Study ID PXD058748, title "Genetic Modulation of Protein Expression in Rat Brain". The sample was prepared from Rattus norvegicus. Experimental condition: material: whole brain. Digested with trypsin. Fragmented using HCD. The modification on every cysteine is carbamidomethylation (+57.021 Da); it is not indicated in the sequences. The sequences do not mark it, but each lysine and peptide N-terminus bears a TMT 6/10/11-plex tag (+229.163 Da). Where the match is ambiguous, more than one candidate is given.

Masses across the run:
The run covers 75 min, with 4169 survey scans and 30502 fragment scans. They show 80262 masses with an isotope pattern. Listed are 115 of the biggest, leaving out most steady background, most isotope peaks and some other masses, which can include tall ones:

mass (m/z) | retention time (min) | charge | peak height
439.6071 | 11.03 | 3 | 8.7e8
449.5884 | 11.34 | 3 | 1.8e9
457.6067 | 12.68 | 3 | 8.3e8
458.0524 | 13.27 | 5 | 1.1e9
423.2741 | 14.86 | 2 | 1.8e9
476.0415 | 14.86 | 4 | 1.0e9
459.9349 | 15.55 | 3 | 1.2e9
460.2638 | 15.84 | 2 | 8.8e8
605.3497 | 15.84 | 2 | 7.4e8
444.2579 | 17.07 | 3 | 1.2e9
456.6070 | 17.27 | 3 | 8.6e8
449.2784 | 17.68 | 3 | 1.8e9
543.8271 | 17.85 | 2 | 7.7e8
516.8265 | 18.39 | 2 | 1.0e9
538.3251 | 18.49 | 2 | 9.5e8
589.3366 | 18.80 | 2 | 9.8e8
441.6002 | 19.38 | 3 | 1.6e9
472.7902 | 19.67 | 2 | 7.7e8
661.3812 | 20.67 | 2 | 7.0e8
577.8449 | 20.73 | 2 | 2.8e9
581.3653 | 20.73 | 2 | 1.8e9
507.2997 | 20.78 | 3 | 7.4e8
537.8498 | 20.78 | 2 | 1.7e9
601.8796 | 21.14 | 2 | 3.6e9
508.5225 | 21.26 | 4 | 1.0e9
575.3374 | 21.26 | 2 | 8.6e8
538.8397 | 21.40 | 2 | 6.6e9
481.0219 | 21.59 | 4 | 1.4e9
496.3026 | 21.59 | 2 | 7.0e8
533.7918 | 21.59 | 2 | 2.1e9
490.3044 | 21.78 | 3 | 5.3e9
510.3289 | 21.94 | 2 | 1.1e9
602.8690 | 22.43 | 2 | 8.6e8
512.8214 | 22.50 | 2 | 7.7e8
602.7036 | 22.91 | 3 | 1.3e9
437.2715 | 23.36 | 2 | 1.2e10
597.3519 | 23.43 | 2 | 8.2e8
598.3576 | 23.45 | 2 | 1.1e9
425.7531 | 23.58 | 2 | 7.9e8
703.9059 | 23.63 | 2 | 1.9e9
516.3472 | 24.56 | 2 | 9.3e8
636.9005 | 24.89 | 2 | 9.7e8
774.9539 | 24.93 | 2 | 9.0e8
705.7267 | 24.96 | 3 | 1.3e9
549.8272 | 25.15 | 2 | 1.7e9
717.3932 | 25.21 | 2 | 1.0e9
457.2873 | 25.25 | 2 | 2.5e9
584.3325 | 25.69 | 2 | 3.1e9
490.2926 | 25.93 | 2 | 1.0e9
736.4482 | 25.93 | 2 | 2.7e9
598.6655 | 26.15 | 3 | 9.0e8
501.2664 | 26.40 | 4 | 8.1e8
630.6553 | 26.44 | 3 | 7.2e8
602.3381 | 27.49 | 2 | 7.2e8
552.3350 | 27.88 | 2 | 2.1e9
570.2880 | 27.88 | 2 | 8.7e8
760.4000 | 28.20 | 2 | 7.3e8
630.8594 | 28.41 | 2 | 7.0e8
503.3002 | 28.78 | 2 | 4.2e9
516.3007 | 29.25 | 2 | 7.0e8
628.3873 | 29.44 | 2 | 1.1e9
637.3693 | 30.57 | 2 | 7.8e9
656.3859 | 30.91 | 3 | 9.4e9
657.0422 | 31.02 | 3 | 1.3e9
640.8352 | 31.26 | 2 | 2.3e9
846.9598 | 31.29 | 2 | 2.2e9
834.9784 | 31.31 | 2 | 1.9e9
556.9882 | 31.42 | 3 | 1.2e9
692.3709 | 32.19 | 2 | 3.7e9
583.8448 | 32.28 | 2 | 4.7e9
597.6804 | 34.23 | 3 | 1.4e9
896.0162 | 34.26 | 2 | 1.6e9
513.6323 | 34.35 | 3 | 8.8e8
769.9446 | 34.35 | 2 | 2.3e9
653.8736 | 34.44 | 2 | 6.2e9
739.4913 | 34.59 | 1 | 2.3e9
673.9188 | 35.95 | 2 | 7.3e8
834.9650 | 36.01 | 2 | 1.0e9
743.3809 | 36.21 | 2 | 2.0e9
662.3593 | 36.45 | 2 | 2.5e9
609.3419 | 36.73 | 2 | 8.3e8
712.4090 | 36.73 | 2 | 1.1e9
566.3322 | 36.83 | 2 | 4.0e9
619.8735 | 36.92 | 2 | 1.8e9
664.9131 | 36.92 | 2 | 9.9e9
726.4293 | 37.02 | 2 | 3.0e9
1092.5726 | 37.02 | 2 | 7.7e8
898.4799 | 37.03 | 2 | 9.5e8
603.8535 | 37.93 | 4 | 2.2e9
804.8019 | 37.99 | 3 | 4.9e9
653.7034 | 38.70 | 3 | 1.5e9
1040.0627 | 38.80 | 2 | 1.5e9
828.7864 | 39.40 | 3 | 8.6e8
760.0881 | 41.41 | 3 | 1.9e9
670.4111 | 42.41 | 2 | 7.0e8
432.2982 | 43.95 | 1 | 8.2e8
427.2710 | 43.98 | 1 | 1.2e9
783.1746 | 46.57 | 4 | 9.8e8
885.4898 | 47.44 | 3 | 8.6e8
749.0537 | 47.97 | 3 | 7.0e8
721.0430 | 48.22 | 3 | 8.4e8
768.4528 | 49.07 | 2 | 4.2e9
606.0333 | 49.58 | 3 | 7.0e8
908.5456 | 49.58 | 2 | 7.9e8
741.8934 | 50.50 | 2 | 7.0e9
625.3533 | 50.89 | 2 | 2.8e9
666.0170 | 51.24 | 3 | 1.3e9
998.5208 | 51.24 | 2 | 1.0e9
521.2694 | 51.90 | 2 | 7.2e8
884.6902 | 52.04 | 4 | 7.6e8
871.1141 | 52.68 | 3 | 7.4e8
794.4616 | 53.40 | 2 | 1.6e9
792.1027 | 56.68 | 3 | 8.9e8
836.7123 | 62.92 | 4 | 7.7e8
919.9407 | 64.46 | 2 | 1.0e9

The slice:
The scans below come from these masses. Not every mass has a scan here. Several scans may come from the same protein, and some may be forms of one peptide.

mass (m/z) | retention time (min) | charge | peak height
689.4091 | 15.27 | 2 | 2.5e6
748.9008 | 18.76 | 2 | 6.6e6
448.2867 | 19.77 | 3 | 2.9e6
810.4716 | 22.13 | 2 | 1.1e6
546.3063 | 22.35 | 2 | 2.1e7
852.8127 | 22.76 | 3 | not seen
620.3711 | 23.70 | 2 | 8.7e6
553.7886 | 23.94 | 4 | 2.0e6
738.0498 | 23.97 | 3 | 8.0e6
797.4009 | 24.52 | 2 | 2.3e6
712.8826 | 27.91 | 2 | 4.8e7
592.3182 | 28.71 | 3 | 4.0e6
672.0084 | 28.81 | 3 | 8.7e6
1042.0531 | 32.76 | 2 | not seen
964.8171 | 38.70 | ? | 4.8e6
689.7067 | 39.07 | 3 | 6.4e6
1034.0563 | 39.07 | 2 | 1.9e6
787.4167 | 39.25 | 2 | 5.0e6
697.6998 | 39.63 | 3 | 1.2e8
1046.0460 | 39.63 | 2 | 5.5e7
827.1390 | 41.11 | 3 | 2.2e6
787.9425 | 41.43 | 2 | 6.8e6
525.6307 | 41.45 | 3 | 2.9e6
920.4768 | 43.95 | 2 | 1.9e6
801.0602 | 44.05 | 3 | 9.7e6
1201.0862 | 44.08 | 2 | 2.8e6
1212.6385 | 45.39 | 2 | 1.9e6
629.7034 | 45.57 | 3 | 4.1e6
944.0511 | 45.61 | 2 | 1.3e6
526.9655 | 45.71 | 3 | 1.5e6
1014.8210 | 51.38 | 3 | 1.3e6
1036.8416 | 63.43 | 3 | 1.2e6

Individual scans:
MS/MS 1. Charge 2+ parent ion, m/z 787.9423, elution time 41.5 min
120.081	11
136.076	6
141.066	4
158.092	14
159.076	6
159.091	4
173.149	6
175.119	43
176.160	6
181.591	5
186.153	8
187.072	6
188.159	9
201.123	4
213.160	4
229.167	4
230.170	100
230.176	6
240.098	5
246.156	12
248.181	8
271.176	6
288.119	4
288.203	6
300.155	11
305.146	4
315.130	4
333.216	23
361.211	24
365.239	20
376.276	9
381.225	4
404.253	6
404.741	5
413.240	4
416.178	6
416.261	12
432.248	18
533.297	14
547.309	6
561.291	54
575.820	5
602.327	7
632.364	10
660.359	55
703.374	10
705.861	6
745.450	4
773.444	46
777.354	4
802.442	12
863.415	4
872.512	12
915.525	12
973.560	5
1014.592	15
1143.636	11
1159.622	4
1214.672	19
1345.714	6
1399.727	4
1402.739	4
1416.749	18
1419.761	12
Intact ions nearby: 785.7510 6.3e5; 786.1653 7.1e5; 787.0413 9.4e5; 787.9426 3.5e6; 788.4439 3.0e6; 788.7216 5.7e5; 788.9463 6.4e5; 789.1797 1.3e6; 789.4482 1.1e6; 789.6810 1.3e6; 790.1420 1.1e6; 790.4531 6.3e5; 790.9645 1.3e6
Fragment annotation: [(175.12, "y1"), (288.20, "y2"), (416.26, "y3"), (602.33, "y5"), (703.37, "y6"), (802.44, "y7"), (915.53, "y8"), (1014.59, "y9"), (1143.64, "y10"), (1214.67, "y11"), (361.21, "b1"), (432.25, "b2"), (561.29, "b3"), (660.36, "b4"), (773.44, "b5"), (872.51, "b6"), (973.56, "b7"), (1159.62, "b9"), (158.09, "y1-NH3"), (271.18, "y2-NH3"), (333.22, "a1"), (404.25, "a2"), (533.30, "a3"), (632.36, "a4"), (745.45, "a5"), (141.07, "int TG-H2O"), (159.08, "int TG"), (187.07, "int GE"), (201.12, "int VT"), (213.16, "int VL"), (288.12, "int TGE"), (300.16, "int AEV"), (315.13, "int GEQ"), (413.24, "int AEVL"), (416.18, "int TGEQ"), (230.17, "whole tag")]
Shortlist: {"MAEVLVTGEQLR": 0.99}

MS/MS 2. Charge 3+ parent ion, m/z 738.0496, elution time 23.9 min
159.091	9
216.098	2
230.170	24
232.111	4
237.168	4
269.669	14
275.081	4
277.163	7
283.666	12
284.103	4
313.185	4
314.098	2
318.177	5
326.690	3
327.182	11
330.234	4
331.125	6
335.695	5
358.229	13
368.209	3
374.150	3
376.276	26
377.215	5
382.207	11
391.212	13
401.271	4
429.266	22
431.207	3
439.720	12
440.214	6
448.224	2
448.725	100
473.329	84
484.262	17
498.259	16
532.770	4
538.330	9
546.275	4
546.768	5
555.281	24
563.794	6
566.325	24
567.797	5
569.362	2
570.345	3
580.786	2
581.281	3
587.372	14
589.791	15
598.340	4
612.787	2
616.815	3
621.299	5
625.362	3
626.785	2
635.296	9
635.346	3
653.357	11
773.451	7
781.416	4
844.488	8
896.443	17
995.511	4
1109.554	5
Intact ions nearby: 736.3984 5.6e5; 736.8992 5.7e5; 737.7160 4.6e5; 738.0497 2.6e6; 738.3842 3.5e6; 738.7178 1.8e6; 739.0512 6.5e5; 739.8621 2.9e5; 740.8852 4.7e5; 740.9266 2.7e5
Fragment annotation: [(376.28, "y1"), (473.33, "y2"), (237.17, "y2^2"), (587.37, "y3"), (773.45, "y4"), (844.49, "y5"), (358.23, "b1"), (429.27, "b2"), (566.33, "b3"), (283.67, "b3^2"), (653.36, "b4"), (327.18, "b4^2"), (781.42, "b5"), (391.21, "b5^2"), (896.44, "b6"), (448.73, "b6^2"), (995.51, "b7"), (498.26, "b7^2"), (1109.55, "b8"), (555.28, "b8^2"), (635.30, "b9^2"), (569.36, "y3-H2O"), (570.35, "y3-NH3"), (635.35, "b4-H2O"), (318.18, "b4-H2O^2"), (382.21, "b5-H2O^2"), (439.72, "b6-H2O^2"), (440.21, "b6-NH3^2"), (546.28, "b8-H2O^2"), (546.77, "b8-NH3^2"), (626.79, "b9-NH3^2"), (330.23, "a1"), (401.27, "a2"), (538.33, "a3"), (625.36, "a4"), (216.10, "int SQ"), (275.08, "int NC"), (331.13, "int SQD"), (374.15, "int VNC"), (159.09, "imm. W"), (230.17, "whole tag")]
Shortlist: {"QAHSQDVNCVAWNPK": 0.99}

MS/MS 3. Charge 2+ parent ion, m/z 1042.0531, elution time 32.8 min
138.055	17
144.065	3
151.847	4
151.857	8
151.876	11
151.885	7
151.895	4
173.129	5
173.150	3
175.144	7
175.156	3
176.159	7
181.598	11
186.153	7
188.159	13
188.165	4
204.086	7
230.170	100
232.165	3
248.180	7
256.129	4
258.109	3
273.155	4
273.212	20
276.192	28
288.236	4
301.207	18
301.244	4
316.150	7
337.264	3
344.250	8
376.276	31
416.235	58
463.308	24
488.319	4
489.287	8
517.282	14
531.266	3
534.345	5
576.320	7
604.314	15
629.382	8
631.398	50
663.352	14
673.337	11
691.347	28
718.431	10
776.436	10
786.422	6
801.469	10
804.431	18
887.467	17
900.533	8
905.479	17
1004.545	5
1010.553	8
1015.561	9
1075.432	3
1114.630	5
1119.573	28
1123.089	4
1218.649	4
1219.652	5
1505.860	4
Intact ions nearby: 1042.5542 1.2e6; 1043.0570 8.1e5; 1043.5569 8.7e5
Fragment annotation: [(376.28, "y1"), (463.31, "y2"), (534.35, "y3"), (631.40, "y4"), (718.43, "y5"), (301.21, "b1"), (416.24, "b2"), (517.28, "b3"), (604.31, "b4"), (691.35, "b5"), (804.43, "b6"), (905.48, "b7"), (1004.55, "b8"), (1119.57, "b9"), (1218.65, "b10"), (801.47, "y6-CH4SO"), (900.53, "y7-CH4SO"), (1015.56, "y8-CH4SO"), (1114.63, "y9-CH4SO"), (673.34, "b5-H2O"), (786.42, "b6-H2O"), (887.47, "b7-H2O"), (273.21, "a1"), (489.29, "a3"), (576.32, "a4"), (663.35, "a5"), (776.44, "a6"), (256.13, "int SPA"), (316.15, "int TVD"), (230.17, "whole tag"), (1219.65, "b10 isotope")]
Shortlist: {"ADTSSLTVDVM(ox)SPASK": 0.99}

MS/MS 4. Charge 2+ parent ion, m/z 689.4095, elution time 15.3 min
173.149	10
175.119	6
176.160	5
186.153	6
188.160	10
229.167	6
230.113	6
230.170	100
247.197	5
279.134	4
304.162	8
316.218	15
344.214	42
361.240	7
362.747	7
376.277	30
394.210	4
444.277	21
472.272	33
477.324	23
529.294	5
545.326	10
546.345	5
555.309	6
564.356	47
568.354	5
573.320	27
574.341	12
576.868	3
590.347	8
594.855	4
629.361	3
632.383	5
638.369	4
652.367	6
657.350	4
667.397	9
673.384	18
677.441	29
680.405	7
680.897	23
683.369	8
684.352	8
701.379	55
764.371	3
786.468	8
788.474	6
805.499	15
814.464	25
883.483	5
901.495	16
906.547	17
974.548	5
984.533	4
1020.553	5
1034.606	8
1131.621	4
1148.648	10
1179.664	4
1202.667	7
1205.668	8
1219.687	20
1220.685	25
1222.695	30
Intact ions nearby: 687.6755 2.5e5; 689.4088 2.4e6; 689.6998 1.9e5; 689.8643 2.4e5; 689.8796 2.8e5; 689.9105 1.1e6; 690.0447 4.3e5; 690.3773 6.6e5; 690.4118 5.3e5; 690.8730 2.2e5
Fragment annotation: [(376.28, "y1"), (477.32, "y2"), (564.36, "y3"), (677.44, "y4"), (805.50, "y5"), (906.55, "y6"), (1034.61, "y7"), (344.21, "b1"), (472.27, "b2"), (573.32, "b3"), (701.38, "b4"), (814.46, "b5"), (901.50, "b6"), (546.35, "y3-H2O"), (788.47, "y5-NH3"), (555.31, "b3-H2O"), (683.37, "b4-H2O"), (684.35, "b4-NH3"), (883.48, "b6-H2O"), (984.53, "b7-H2O"), (316.22, "a1"), (444.28, "a2"), (545.33, "a3"), (673.38, "a4"), (786.47, "a5"), (680.41, "parent-H2O^2"), (680.90, "parent-NH3^2"), (230.11, "int QT"), (230.17, "whole tag")]
Shortlist: {"NQTQLSTK": 0.99}

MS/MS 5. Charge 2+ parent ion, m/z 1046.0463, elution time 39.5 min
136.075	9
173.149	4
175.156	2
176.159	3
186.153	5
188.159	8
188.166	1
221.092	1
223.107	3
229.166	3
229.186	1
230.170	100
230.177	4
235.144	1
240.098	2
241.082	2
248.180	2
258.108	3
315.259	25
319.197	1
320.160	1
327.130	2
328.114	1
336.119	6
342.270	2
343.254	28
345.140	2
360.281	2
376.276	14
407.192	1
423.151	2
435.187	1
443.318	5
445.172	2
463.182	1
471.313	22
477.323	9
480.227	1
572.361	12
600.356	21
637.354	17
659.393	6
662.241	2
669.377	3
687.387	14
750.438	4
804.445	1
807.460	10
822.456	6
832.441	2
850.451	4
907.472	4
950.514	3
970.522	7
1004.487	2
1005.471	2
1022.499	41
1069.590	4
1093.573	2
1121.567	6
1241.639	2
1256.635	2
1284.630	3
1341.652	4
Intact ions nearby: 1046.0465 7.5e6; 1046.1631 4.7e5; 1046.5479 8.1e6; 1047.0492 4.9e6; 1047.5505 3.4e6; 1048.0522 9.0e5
Fragment annotation: [(376.28, "y1"), (477.32, "y2"), (637.35, "y3"), (750.44, "y4"), (807.46, "y5"), (970.52, "y6"), (1069.59, "y7"), (1241.64, "y9"), (343.25, "b1"), (471.31, "b2"), (600.36, "b3"), (687.39, "b4"), (850.45, "b5"), (907.47, "b6"), (1022.50, "b7"), (1121.57, "b8"), (1284.63, "b9"), (1341.65, "b10"), (669.38, "b4-H2O"), (832.44, "b5-H2O"), (1004.49, "b7-H2O"), (1005.47, "b7-NH3"), (315.26, "a1"), (443.32, "a2"), (572.36, "a3"), (659.39, "a4"), (822.46, "a5"), (1093.57, "a8"), (1256.64, "a9"), (221.09, "int YG"), (240.10, "int QE-H2O"), (258.11, "int QE"), (320.16, "int VYG"), (327.13, "int QES-H2O"), (336.12, "int YGD"), (345.14, "int QES"), (423.15, "int SYGD"), (435.19, "int YGDV"), (136.08, "imm. Y"), (230.17, "whole tag")]
Shortlist: {"IQESYGDVYGICTK": 0.99}

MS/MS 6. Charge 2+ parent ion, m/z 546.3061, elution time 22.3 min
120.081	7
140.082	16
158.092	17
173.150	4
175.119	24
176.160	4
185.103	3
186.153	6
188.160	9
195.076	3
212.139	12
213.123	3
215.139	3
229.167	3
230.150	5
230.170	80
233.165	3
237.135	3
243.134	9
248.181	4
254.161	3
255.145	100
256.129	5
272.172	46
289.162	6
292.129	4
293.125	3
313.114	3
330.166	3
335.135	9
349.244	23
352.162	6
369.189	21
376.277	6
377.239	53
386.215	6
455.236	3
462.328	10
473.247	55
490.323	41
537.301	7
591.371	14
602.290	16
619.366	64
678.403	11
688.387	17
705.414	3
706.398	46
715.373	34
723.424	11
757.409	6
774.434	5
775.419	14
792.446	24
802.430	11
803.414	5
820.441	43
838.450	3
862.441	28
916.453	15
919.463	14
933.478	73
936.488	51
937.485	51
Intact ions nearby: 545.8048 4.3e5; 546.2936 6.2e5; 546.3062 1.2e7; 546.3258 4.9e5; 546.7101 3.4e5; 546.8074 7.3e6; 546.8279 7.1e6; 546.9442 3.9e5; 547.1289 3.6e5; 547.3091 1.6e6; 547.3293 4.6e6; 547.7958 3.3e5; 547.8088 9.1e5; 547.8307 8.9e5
Fragment annotation: [(175.12, "y1"), (272.17, "y2"), (386.22, "y3"), (473.25, "y4"), (602.29, "y5"), (715.37, "y6"), (377.24, "b1"), (490.32, "b2"), (619.37, "b3"), (706.40, "b4"), (820.44, "b5"), (158.09, "y1-NH3"), (254.16, "y2-H2O"), (255.15, "y2-NH3"), (369.19, "y3-NH3"), (455.24, "y4-H2O"), (688.39, "b4-H2O"), (802.43, "b5-H2O"), (803.41, "b5-NH3"), (349.24, "a1"), (462.33, "a2"), (591.37, "a3"), (678.40, "a4"), (792.45, "a5"), (537.30, "parent-H2O^2"), (215.14, "int LE-CO"), (243.13, "int LE"), (330.17, "int LES"), (120.08, "imm. F"), (230.17, "whole tag")]
Shortlist: {"FLESNPR": 0.99}

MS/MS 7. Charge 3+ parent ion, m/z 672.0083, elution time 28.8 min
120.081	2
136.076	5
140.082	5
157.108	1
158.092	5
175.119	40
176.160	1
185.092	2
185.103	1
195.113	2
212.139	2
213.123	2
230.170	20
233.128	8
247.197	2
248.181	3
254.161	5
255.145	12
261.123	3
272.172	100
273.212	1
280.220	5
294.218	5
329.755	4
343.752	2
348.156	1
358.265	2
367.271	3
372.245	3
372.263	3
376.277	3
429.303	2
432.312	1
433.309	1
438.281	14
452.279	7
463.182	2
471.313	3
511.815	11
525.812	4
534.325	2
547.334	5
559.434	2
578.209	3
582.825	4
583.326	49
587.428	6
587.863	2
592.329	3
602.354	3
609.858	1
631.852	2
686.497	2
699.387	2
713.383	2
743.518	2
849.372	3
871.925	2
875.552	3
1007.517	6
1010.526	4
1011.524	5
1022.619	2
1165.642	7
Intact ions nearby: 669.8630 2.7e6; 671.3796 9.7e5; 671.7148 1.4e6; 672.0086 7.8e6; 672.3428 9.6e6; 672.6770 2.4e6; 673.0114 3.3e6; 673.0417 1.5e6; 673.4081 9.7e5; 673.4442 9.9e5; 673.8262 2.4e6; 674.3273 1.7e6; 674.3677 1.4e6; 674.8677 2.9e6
Fragment annotation: [(175.12, "y1"), (272.17, "y2"), (849.37, "y7"), (587.43, "b1"), (294.22, "b1^2"), (686.50, "b2"), (343.75, "b2^2"), (743.52, "b3"), (372.26, "b3^2"), (452.28, "b4^2"), (525.81, "b5^2"), (1165.64, "b6"), (583.33, "b6^2"), (631.85, "b7^2"), (713.38, "b8^2"), (871.93, "b11^2"), (157.11, "y1-H2O"), (158.09, "y1-NH3"), (254.16, "y2-H2O"), (255.15, "y2-NH3"), (559.43, "a1"), (233.13, "int PY-CO"), (261.12, "int PY"), (348.16, "int PYS"), (463.18, "int DPYS"), (578.21, "int PYSDD"), (120.08, "imm. F"), (136.08, "imm. Y"), (230.17, "whole tag")]
Shortlist: {"KVGCFDPYSDDPR": 0.99}

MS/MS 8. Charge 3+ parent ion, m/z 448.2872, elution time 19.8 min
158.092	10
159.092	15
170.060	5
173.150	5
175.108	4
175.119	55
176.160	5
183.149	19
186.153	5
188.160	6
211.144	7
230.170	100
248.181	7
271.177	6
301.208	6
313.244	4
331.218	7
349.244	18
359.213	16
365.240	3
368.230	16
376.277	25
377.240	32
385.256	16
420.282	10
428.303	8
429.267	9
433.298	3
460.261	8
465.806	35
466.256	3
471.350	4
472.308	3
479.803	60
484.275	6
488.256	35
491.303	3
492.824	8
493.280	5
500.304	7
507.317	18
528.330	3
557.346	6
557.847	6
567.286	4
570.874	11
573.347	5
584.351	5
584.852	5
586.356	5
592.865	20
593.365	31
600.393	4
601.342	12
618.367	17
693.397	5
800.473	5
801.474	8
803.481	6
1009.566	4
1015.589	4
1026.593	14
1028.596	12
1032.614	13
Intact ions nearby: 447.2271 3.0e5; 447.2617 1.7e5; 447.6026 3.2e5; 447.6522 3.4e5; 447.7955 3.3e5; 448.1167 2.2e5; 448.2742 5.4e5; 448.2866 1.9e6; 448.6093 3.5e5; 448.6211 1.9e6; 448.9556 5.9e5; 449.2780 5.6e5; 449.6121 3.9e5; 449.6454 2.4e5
Fragment annotation: [(175.12, "y1"), (385.26, "y3"), (428.30, "y5^2"), (492.82, "y6^2"), (359.21, "b1"), (488.26, "b2"), (601.34, "b3"), (479.80, "b4^2"), (528.33, "b5^2"), (158.09, "y1-NH3"), (271.18, "y2-NH3"), (368.23, "y3-NH3"), (331.22, "a1"), (460.26, "a2"), (573.35, "a3"), (600.39, "int ELK"), (230.17, "whole tag")]
Shortlist: {"EELKPIR": 0.99}

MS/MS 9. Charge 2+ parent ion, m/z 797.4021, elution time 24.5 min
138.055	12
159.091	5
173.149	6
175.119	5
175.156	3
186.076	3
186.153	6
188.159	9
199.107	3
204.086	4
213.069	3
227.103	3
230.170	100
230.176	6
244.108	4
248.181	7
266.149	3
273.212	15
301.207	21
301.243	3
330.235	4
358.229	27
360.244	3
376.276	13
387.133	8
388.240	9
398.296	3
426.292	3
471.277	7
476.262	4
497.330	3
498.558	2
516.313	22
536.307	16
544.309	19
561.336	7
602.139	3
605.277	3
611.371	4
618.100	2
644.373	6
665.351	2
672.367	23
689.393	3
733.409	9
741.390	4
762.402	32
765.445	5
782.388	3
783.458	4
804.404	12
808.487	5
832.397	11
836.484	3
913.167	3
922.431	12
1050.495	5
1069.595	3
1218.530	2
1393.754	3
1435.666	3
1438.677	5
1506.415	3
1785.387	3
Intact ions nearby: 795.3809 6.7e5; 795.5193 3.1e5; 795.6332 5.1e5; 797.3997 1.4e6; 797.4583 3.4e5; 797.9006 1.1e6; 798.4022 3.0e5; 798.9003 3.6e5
Fragment annotation: [(376.28, "y1"), (536.31, "y2"), (665.35, "y3"), (762.40, "y4"), (922.43, "y5"), (1050.50, "y6"), (301.21, "b1"), (358.23, "b2"), (544.31, "b3"), (672.37, "b4"), (832.40, "b5"), (1218.53, "b8"), (273.21, "a1"), (330.24, "a2"), (516.31, "a3"), (644.37, "a4"), (804.40, "a5"), (199.11, "int PE-CO"), (227.10, "int PE"), (244.11, "int GW"), (387.13, "int CPE"), (159.09, "imm. W"), (230.17, "whole tag")]
Shortlist: {"AGWQCPECK": 0.99}

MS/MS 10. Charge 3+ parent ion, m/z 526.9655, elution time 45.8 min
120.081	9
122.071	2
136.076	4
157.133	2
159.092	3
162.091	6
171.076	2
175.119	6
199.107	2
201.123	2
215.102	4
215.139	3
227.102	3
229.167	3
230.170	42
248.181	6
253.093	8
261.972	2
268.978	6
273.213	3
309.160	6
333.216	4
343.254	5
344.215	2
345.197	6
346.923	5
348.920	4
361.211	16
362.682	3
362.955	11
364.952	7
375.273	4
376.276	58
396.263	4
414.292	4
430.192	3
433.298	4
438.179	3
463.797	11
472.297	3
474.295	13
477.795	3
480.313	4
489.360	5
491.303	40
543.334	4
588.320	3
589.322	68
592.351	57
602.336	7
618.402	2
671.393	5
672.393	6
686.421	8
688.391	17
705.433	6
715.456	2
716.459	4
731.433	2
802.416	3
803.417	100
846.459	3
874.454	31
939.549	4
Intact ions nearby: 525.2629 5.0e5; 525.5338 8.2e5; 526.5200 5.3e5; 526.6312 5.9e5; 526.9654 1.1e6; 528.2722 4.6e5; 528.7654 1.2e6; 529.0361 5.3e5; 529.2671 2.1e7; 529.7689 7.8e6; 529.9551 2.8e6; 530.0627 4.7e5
Fragment annotation: [(376.28, "y1"), (491.30, "y2"), (592.35, "y3"), (705.43, "y4"), (361.21, "b1"), (474.30, "b2"), (589.32, "b3"), (688.39, "b4"), (803.42, "b5"), (874.45, "b6"), (344.22, "y4-H2O^2"), (333.22, "a1"), (846.46, "a6"), (215.10, "int DV"), (215.14, "int LT"), (230.17, "whole tag")]
Shortlist: {"MIDVDALTDK": 0.99}

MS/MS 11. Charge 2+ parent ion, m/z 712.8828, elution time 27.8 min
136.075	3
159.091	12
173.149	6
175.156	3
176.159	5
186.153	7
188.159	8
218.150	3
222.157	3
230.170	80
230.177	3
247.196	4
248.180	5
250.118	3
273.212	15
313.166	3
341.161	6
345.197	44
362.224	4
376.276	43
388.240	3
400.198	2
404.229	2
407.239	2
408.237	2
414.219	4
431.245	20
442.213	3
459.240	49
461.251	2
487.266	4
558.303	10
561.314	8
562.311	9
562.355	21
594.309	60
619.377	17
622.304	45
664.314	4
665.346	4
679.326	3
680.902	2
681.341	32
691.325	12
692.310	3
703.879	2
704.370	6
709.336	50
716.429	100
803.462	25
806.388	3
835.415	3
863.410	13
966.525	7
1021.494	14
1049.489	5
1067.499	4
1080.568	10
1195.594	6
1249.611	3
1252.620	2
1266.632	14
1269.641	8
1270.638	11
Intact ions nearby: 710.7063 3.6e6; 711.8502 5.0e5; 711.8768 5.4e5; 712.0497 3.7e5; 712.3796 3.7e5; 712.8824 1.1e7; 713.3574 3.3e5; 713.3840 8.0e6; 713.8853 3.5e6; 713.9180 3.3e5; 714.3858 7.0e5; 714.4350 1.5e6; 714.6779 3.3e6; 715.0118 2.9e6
Fragment annotation: [(376.28, "y1"), (562.36, "y2"), (619.38, "y3"), (716.43, "y4"), (803.46, "y5"), (966.53, "y6"), (1080.57, "y7"), (345.20, "b1"), (459.24, "b2"), (622.30, "b3"), (709.34, "b4"), (806.39, "b5"), (863.41, "b6"), (1049.49, "b7"), (442.21, "b2-NH3"), (691.33, "b4-H2O"), (692.31, "b4-NH3"), (431.25, "a2"), (594.31, "a3"), (681.34, "a4"), (835.42, "a6"), (1021.49, "a7"), (703.88, "parent-H2O^2"), (704.37, "parent-NH3^2"), (341.16, "int PGW"), (136.08, "imm. Y"), (159.09, "imm. W"), (230.17, "whole tag")]
Shortlist: {"DNYSPGWK": 0.99}

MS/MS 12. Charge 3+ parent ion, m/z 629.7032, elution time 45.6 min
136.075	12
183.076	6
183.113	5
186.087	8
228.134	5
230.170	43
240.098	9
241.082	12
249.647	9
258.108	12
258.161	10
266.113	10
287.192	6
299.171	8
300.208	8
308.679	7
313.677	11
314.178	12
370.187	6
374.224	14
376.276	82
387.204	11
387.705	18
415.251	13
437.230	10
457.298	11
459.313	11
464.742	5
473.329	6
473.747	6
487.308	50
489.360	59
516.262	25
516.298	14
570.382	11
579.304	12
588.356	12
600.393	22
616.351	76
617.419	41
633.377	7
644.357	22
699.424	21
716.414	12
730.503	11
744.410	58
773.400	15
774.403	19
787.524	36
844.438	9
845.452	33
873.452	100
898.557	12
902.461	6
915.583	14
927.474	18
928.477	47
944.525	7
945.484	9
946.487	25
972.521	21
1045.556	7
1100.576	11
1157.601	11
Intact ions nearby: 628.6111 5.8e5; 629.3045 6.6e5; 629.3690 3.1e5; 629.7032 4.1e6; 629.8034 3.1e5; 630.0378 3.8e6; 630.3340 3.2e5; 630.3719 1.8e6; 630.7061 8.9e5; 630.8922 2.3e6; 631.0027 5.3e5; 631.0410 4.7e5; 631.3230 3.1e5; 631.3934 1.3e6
Fragment annotation: [(376.28, "y1"), (489.36, "y2"), (617.42, "y3"), (730.50, "y4"), (787.52, "y5"), (915.58, "y6"), (287.19, "b1"), (374.22, "b2"), (487.31, "b3"), (616.35, "b4"), (744.41, "b5"), (873.45, "b6"), (972.52, "b7"), (1100.58, "b8"), (1157.60, "b9"), (600.39, "y3-NH3"), (898.56, "y6-NH3"), (459.31, "a3"), (588.36, "a4"), (716.41, "a5"), (845.45, "a6"), (944.53, "a7"), (186.09, "int QG"), (228.13, "int VQ"), (240.10, "int EQ-H2O"), (258.11, "int EQ"), (299.17, "int QGL"), (230.17, "whole tag")]
Shortlist: {"GSLEQEVQGLQLK": 0.99}

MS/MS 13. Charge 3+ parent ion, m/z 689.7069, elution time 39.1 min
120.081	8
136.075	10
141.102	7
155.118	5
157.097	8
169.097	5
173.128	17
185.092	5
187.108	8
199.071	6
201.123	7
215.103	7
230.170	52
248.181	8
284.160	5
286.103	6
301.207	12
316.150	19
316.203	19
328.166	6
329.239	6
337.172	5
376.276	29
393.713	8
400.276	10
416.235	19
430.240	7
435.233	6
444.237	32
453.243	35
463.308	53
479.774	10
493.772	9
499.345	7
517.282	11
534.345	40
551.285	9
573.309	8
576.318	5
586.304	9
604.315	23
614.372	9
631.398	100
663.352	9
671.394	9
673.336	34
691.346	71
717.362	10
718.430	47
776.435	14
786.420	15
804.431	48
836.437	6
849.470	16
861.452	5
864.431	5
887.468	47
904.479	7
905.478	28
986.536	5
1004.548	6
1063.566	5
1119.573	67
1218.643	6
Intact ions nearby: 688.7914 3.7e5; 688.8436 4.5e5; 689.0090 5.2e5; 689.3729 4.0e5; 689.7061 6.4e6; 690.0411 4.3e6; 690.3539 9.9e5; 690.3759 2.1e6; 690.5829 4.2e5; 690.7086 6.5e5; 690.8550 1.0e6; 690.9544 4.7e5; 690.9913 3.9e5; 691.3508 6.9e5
Compared with scan 3, this peptide measures about 15.99 Da lighter. Shared peaks include that scan's b8, b9, b10, y1, y2, y3, y4 and y5.
Fragment annotation: [(376.28, "y1"), (463.31, "y2"), (534.35, "y3"), (631.40, "y4"), (316.20, "y4^2"), (718.43, "y5"), (849.47, "y6"), (1063.57, "y8"), (301.21, "b1"), (416.24, "b2"), (517.28, "b3"), (604.32, "b4"), (691.35, "b5"), (804.43, "b6"), (905.48, "b7"), (1004.55, "b8"), (1119.57, "b9"), (1218.64, "b10"), (614.37, "y4-NH3"), (573.31, "y9-NH3^2"), (586.30, "b4-H2O"), (673.34, "b5-H2O"), (786.42, "b6-H2O"), (887.47, "b7-H2O"), (986.54, "b8-H2O"), (576.32, "a4"), (663.35, "a5"), (776.44, "a6"), (141.10, "int PA-CO"), (157.10, "int SP-CO"), (169.10, "int PA"), (173.13, "int SL-CO"), (185.09, "int SP"), (187.11, "int VD-CO"), (201.12, "int SL"), (215.10, "int VD"), (316.15, "int TVD"), (230.17, "whole tag")]
Shortlist: {"ADTSSLTVDVMSPASK": 0.99}

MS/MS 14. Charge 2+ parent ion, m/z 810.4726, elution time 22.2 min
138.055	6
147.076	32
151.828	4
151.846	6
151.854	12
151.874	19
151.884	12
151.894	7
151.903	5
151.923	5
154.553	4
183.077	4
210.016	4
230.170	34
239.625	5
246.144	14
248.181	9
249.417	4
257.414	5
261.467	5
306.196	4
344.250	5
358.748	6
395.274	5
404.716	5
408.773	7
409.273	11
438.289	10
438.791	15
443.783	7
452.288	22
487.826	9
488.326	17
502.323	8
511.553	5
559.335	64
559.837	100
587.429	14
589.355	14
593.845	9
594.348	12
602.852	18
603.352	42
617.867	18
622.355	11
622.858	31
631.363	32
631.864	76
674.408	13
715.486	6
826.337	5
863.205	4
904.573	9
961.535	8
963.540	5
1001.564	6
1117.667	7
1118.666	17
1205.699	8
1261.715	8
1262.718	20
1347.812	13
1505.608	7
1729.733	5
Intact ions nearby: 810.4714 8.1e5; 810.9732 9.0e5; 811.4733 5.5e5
Fragment annotation: [(147.08, "y1"), (246.14, "y2"), (587.43, "b1"), (715.49, "b2"), (1117.67, "b6"), (559.34, "b6^2"), (602.85, "b7^2"), (1261.72, "b8"), (631.36, "b8^2"), (593.85, "b7-H2O^2"), (622.36, "b8-H2O^2"), (230.17, "whole tag"), (594.35, "b7-H2O^2 isotope")]
Shortlist: {"KQTSVDSGIVQ": 0.90}

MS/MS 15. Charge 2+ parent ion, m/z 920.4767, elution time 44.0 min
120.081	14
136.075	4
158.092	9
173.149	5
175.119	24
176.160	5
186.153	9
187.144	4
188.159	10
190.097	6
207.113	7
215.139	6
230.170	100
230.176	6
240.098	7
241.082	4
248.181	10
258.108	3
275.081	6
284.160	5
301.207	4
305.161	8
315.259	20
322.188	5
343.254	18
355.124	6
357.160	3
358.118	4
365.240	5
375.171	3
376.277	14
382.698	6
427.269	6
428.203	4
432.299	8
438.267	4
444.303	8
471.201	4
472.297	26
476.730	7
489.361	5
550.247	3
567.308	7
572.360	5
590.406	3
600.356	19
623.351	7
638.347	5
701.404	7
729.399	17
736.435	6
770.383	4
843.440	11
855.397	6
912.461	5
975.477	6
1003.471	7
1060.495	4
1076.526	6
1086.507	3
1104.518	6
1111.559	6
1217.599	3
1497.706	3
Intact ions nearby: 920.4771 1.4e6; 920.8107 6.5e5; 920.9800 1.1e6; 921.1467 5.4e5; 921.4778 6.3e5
Fragment annotation: [(175.12, "y1"), (322.19, "y2"), (623.35, "y5"), (736.44, "y6"), (1111.56, "y9"), (1497.71, "y12"), (343.25, "b1"), (472.30, "b2"), (600.36, "b3"), (729.40, "b4"), (843.44, "b5"), (1003.47, "b6"), (1104.52, "b7"), (1217.60, "b8"), (158.09, "y1-NH3"), (305.16, "y2-NH3"), (1086.51, "b7-H2O"), (315.26, "a1"), (444.30, "a2"), (572.36, "a3"), (701.40, "a4"), (975.48, "a6"), (1076.53, "a7"), (187.14, "int TL-CO"), (215.14, "int TL"), (240.10, "int EQ-H2O"), (258.11, "int EQ"), (275.08, "int NC"), (357.16, "int CTL-H2O"), (375.17, "int CTL"), (120.08, "imm. F"), (230.17, "whole tag")]
Shortlist: {"LEQENCTLLTSFR": 0.99}

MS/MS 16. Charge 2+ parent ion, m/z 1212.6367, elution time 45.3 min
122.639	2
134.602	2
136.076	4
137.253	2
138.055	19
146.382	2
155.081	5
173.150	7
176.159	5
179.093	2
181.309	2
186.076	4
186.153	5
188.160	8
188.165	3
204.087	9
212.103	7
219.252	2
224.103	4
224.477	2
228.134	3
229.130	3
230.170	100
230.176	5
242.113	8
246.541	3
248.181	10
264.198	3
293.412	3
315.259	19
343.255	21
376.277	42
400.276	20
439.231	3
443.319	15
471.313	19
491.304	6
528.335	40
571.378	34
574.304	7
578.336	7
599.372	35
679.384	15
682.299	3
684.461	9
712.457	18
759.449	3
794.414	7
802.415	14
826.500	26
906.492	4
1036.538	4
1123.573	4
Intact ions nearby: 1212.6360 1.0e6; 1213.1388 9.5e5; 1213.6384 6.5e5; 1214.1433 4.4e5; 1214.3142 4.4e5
Fragment annotation: [(376.28, "y1"), (491.30, "y2"), (578.34, "y3"), (679.38, "y4"), (794.41, "y5"), (1036.54, "y7"), (1123.57, "y8"), (343.26, "b1"), (400.28, "b2"), (471.31, "b3"), (528.34, "b4"), (599.37, "b5"), (712.46, "b6"), (826.50, "b7"), (315.26, "a1"), (443.32, "a3"), (571.38, "a5"), (684.46, "a6"), (155.08, "int PG"), (212.10, "int NP"), (224.10, "int PGS-H2O"), (228.13, "int LN"), (242.11, "int PGS"), (136.08, "imm. Y"), (230.17, "whole tag")]
Shortlist: {"LGAGALNPGSYASLEDTSDK": 0.99}

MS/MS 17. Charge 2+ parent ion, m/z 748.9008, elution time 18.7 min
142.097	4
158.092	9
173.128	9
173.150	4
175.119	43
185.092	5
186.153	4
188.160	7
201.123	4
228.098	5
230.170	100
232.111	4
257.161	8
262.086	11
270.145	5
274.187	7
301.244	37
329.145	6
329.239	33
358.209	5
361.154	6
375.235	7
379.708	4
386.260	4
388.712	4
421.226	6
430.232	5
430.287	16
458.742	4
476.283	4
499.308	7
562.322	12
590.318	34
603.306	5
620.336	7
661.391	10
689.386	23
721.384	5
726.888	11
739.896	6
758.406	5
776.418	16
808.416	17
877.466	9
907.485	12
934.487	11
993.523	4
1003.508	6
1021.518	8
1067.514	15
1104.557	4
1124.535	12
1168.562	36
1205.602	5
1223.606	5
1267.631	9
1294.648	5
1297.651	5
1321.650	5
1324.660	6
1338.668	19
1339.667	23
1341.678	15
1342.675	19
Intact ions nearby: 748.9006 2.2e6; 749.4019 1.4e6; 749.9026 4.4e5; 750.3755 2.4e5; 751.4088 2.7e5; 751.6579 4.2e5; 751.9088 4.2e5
Fragment annotation: [(175.12, "y1"), (274.19, "y2"), (375.24, "y3"), (476.28, "y4"), (620.34, "y6"), (721.38, "y7"), (808.42, "y8"), (907.49, "y9"), (1067.51, "y10"), (1168.56, "y11"), (329.24, "b1"), (430.29, "b2"), (590.32, "b3"), (689.39, "b4"), (776.42, "b5"), (877.47, "b6"), (934.49, "b7"), (1021.52, "b8"), (1223.61, "b10"), (158.09, "y1-NH3"), (257.16, "y2-NH3"), (358.21, "y3-NH3"), (603.31, "y6-NH3"), (758.41, "b5-H2O"), (1003.51, "b8-H2O"), (1104.56, "b9-H2O"), (1205.60, "b10-H2O"), (301.24, "a1"), (562.32, "a3"), (661.39, "a4"), (993.52, "a8"), (739.90, "parent-H2O^2"), (173.13, "int TV-CO"), (201.12, "int TV"), (262.09, "int TC"), (361.15, "int TCV"), (230.17, "whole tag")]
Shortlist: {"VTCVSTGSTTVR": 0.99}

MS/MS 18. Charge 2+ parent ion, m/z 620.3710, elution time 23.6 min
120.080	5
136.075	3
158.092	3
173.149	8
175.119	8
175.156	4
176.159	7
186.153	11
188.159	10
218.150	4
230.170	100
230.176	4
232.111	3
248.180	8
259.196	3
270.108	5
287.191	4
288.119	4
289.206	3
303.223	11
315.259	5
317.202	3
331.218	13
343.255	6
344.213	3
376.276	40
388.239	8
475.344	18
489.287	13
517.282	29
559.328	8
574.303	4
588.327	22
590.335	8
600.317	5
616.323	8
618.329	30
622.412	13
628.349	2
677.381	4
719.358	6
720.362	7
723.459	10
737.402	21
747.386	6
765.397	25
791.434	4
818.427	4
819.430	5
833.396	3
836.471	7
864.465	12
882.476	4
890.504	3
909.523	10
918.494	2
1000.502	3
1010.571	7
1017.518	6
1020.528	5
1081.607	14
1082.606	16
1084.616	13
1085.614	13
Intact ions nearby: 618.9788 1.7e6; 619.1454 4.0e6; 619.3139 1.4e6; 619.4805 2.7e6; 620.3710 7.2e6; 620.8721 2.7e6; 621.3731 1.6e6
Fragment annotation: [(376.28, "y1"), (475.34, "y2"), (622.41, "y3"), (723.46, "y4"), (909.52, "y6"), (331.22, "b1"), (388.24, "b2"), (517.28, "b3"), (618.33, "b4"), (765.40, "b5"), (864.47, "b6"), (600.32, "b4-H2O"), (747.39, "b5-H2O"), (303.22, "a1"), (489.29, "a3"), (590.34, "a4"), (737.40, "a5"), (836.47, "a6"), (270.11, "int GET-H2O"), (288.12, "int GET"), (120.08, "imm. F"), (230.17, "whole tag")]
Shortlist: {"TGETFVK": 0.99}

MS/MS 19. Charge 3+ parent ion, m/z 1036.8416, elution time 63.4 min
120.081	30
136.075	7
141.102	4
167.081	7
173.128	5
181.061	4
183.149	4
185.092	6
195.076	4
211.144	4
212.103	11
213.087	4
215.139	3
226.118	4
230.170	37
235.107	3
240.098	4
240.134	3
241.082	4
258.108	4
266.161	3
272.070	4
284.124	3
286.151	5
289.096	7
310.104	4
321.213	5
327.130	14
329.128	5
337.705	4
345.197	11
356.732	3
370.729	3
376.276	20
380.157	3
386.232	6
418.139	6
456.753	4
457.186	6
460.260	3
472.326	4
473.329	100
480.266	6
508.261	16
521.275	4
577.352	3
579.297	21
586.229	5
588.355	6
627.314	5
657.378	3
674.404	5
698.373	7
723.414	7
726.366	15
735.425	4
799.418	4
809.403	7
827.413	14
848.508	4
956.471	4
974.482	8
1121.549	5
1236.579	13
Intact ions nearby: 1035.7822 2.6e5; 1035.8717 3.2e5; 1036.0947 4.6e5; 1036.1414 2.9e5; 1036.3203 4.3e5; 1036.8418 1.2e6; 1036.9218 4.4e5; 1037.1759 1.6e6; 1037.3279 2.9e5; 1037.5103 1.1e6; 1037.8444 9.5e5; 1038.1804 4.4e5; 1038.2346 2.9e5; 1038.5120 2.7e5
Fragment annotation: [(376.28, "y1"), (473.33, "y2"), (588.36, "y3"), (735.43, "y4"), (848.51, "y5"), (345.20, "b1"), (508.26, "b2"), (579.30, "b3"), (726.37, "b4"), (827.41, "b5"), (974.48, "b6"), (1121.55, "b7"), (1236.58, "b8"), (809.40, "b5-H2O"), (956.47, "b6-H2O"), (480.27, "a2"), (698.37, "a4"), (799.42, "a5"), (185.09, "int DP-CO"), (212.10, "int PN"), (213.09, "int DP"), (235.11, "int YA"), (240.10, "int QE-H2O"), (258.11, "int QE"), (284.12, "int DPA"), (289.10, "int CQ"), (327.13, "int DPN"), (329.13, "int PAC"), (418.14, "int CQE"), (457.19, "int PACQ"), (586.23, "int PACQE"), (120.08, "imm. F"), (136.08, "imm. Y"), (230.17, "whole tag")]
Shortlist: {"DYAFTFFDPNDPACQEILFDPK": 0.99}

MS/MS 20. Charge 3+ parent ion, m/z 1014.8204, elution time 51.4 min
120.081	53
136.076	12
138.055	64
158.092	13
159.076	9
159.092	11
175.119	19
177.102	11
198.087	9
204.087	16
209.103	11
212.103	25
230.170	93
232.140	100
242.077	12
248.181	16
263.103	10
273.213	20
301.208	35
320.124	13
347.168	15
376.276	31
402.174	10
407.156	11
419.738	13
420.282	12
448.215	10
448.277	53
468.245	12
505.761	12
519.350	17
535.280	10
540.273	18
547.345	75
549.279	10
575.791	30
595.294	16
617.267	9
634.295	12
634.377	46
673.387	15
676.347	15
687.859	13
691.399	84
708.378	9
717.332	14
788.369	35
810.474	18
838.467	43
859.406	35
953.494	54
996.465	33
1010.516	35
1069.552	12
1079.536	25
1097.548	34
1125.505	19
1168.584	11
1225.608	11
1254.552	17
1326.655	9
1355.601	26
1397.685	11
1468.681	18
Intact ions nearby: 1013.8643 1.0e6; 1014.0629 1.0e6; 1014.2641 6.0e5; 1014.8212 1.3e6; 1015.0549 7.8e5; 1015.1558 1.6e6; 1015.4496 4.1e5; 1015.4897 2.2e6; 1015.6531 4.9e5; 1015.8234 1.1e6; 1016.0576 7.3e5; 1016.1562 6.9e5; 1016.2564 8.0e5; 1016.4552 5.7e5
Fragment annotation: [(175.12, "y1"), (232.14, "y2"), (347.17, "y3"), (448.22, "y4"), (634.30, "y5"), (301.21, "b1"), (448.28, "b2"), (547.35, "b3"), (634.38, "b4"), (691.40, "b5"), (838.47, "b6"), (953.49, "b7"), (1010.52, "b8"), (1097.55, "b9"), (1168.58, "b10"), (1225.61, "b11"), (1326.66, "b12"), (1397.69, "b13"), (158.09, "y1-NH3"), (617.27, "y5-NH3"), (717.33, "y6-CH4SO"), (788.37, "y7-CH4SO"), (859.41, "y8-CH4SO"), (996.47, "y9-CH4SO"), (1125.51, "y10-CH4SO"), (1254.55, "y11-CH4SO"), (1355.60, "y12-CH4SO"), (1468.68, "y13-CH4SO"), (673.39, "b5-H2O"), (1079.54, "b9-H2O"), (273.21, "a1"), (420.28, "a2"), (519.35, "a3"), (810.47, "a6"), (1069.55, "a9"), (159.08, "int SA"), (209.10, "int HA"), (263.10, "int FD"), (320.12, "int GFD"), (407.16, "int SGFD"), (120.08, "imm. F"), (159.09, "imm. W"), (230.17, "whole tag")]
Shortlist: {"AFVSGFDGSAGTAIITEEHAAM(ox)WTDGR": 0.99}

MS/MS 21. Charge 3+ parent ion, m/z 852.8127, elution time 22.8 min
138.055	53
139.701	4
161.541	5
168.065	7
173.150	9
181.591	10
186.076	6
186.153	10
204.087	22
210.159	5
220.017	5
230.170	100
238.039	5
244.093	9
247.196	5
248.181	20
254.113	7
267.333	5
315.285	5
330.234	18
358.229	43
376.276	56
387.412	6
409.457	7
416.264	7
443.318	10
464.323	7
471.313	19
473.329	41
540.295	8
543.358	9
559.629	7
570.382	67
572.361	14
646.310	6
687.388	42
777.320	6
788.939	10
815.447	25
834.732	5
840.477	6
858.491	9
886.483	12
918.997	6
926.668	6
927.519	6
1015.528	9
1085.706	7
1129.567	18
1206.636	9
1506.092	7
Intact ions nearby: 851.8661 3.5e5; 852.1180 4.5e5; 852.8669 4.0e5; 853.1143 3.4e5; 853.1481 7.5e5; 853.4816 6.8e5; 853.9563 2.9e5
Fragment annotation: [(376.28, "y1"), (473.33, "y2"), (570.38, "y3"), (464.32, "y4^2"), (1085.71, "y6"), (543.36, "y6^2"), (358.23, "b1"), (471.31, "b2"), (572.36, "b3"), (687.39, "b4"), (815.45, "b5"), (886.48, "b6"), (1015.53, "b7"), (1129.57, "b8"), (330.23, "a1"), (443.32, "a2"), (858.49, "a6"), (244.09, "int DQ"), (230.17, "whole tag")]
Shortlist: {"QITDQAENPSSAASKPPK": 0.99}

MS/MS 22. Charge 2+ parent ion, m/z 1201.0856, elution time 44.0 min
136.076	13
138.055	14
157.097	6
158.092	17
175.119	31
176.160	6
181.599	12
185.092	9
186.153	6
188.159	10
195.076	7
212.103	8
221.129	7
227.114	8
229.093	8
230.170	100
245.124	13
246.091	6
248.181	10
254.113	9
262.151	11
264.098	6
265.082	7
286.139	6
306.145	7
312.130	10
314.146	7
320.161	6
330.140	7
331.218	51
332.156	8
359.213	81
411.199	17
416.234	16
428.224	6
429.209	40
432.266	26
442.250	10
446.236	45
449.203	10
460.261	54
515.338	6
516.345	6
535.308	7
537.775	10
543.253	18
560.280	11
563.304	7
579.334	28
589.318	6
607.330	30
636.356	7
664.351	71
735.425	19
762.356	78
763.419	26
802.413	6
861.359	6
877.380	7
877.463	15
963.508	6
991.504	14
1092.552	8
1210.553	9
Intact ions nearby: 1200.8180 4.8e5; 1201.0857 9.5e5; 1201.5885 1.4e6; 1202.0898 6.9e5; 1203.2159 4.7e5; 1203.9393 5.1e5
Fragment annotation: [(175.12, "y1"), (262.15, "y2"), (446.24, "y4"), (560.28, "y5"), (762.36, "y7"), (877.38, "y8"), (1210.55, "y11"), (359.21, "b1"), (460.26, "b2"), (607.33, "b3"), (664.35, "b4"), (763.42, "b5"), (877.46, "b6"), (991.50, "b7"), (1092.55, "b8"), (158.09, "y1-NH3"), (245.12, "y2-NH3"), (332.16, "y3-NH3"), (428.22, "y4-H2O"), (429.21, "y4-NH3"), (543.25, "y5-NH3"), (442.25, "b2-H2O"), (589.32, "b3-H2O"), (331.22, "a1"), (432.27, "a2"), (579.33, "a3"), (636.36, "a4"), (735.43, "a5"), (963.51, "a7"), (157.10, "int GV"), (185.09, "int PS"), (212.10, "int NP"), (229.09, "int NN"), (246.09, "int MN"), (286.14, "int GID"), (306.15, "int TFG"), (312.13, "int NNT-H2O"), (320.16, "int VYG"), (330.14, "int NNT"), (449.20, "int YGID"), (136.08, "imm. Y"), (230.17, "whole tag")]
Shortlist: {"ETFGVNNTVYGIDAMNPSSR": 0.99}

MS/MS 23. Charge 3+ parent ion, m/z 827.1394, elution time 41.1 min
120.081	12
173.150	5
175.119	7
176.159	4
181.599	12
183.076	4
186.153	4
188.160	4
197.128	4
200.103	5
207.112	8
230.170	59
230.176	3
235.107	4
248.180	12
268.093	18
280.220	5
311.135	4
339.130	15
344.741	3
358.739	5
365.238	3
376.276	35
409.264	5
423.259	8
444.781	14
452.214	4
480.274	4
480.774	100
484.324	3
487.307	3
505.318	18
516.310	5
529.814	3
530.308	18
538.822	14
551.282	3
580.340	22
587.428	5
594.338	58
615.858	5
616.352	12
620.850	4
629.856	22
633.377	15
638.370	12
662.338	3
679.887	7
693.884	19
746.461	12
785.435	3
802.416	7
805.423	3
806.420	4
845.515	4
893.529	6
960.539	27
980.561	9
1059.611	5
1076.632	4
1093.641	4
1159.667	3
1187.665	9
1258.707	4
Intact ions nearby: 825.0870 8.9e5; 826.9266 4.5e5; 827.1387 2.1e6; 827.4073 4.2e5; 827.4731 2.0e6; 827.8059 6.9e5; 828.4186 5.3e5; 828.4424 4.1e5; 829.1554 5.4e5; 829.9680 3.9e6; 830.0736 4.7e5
Fragment annotation: [(376.28, "y1"), (505.32, "y2"), (633.38, "y3"), (746.46, "y4"), (893.53, "y5"), (980.56, "y6"), (1093.64, "y7"), (587.43, "b1"), (358.74, "b2^2"), (845.52, "b3"), (423.26, "b3^2"), (960.54, "b4"), (480.77, "b4^2"), (1059.61, "b5"), (530.31, "b5^2"), (1187.67, "b6"), (594.34, "b6^2"), (1258.71, "b7"), (629.86, "b7^2"), (693.88, "b8^2"), (487.31, "y2-H2O"), (616.35, "y3-NH3"), (620.85, "b7-H2O^2"), (785.44, "b10-NH3^2"), (1159.67, "a6"), (200.10, "int QA"), (207.11, "int SF-CO"), (235.11, "int SF"), (120.08, "imm. F"), (230.17, "whole tag")]
Shortlist: {"KEEDVQAQISFLQEK": 0.99}

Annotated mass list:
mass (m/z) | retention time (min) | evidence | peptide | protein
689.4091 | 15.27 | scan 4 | NQTQLSTK | Stk10
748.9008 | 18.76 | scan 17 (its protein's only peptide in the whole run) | VTCVSTGSTTVR | Ptprf (rests on one peptide)
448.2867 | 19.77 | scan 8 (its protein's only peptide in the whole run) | EELKPIR | Cpt1a (rests on one peptide)
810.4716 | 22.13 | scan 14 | KQTSVDSGIVQ | Dock1
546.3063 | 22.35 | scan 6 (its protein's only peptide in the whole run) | FLESNPR | Cth (rests on one peptide)
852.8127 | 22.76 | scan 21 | QITDQAENPSSAASKPPK | Stk10
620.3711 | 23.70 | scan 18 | TGETFVK | Dock1
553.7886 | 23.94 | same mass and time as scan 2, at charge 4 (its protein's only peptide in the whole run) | QAHSQDVNCVAWNPK | Ciao1 (rests on one peptide)
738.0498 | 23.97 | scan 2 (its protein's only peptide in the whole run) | QAHSQDVNCVAWNPK | Ciao1 (rests on one peptide)
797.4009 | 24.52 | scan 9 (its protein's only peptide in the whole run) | AGWQCPECK | Kmt2d (rests on one peptide)
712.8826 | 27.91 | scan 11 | DNYSPGWK | Eprs1
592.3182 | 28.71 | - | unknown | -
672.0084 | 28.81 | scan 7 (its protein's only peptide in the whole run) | KVGCFDPYSDDPR | Llgl1 (rests on one peptide)
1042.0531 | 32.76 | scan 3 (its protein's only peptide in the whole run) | ADTSSLTVDVM(ox)SPASK | Gorasp2 (rests on one peptide)
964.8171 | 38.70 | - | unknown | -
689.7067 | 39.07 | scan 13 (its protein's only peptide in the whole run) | ADTSSLTVDVMSPASK | Gorasp2 (rests on one peptide)
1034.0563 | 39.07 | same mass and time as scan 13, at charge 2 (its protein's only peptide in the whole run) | ADTSSLTVDVMSPASK | Gorasp2 (rests on one peptide)
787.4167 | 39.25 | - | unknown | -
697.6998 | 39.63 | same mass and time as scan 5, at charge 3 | IQESYGDVYGICTK | Atp2b1
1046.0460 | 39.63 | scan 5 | IQESYGDVYGICTK | Atp2b1
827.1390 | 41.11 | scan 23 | KEEDVQAQISFLQEK | Akap9
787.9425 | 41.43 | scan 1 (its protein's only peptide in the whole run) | MAEVLVTGEQLR | Deptor (rests on one peptide)
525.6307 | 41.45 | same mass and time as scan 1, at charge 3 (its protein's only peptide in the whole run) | MAEVLVTGEQLR | Deptor (rests on one peptide)
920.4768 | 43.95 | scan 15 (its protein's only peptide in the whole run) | LEQENCTLLTSFR | Wdfy2 (rests on one peptide)
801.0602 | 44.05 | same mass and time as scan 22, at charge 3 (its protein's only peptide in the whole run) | ETFGVNNTVYGIDAMNPSSR | Eif3j (rests on one peptide)
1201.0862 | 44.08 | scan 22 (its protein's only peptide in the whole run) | ETFGVNNTVYGIDAMNPSSR | Eif3j (rests on one peptide)
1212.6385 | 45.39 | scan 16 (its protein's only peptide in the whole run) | LGAGALNPGSYASLEDTSDK | Clasp2 (rests on one peptide)
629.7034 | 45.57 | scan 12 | GSLEQEVQGLQLK | Akap9
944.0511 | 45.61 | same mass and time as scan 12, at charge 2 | GSLEQEVQGLQLK | Akap9
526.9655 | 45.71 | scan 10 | MIDVDALTDK | Xpnpep1
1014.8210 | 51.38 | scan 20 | AFVSGFDGSAGTAIITEEHAAM(ox)WTDGR | Xpnpep1
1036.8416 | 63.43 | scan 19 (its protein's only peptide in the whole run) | DYAFTFFDPNDPACQEILFDPK | Clip3 (rests on one peptide)

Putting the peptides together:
- Scans 4 and 21: 2 peptides of Serine/threonine-protein kinase 10 (Stk10, E9PTG8). These scans cover residues 429-446 and 579-586 of its 967 residues.
- Scans 10 and 20: 2 peptides of Xaa-Pro aminopeptidase 1 (Xpnpep1, O54975). These scans cover residues 51-77 and 571-580 of its 623 residues.
- Scans 12 and 23: 2 peptides of A-kinase anchoring protein 9 (Akap9, A0A0G2K548). These scans cover residues 270-284 and 719-731 of its 3847 residues.
- Scans 14 and 18: 2 peptides of Dedicator of cyto-kinesis 1 (Dock1, A0ABK0LYE1). These scans cover residues 1187-1193 and 1875-1885 of its 1885 residues.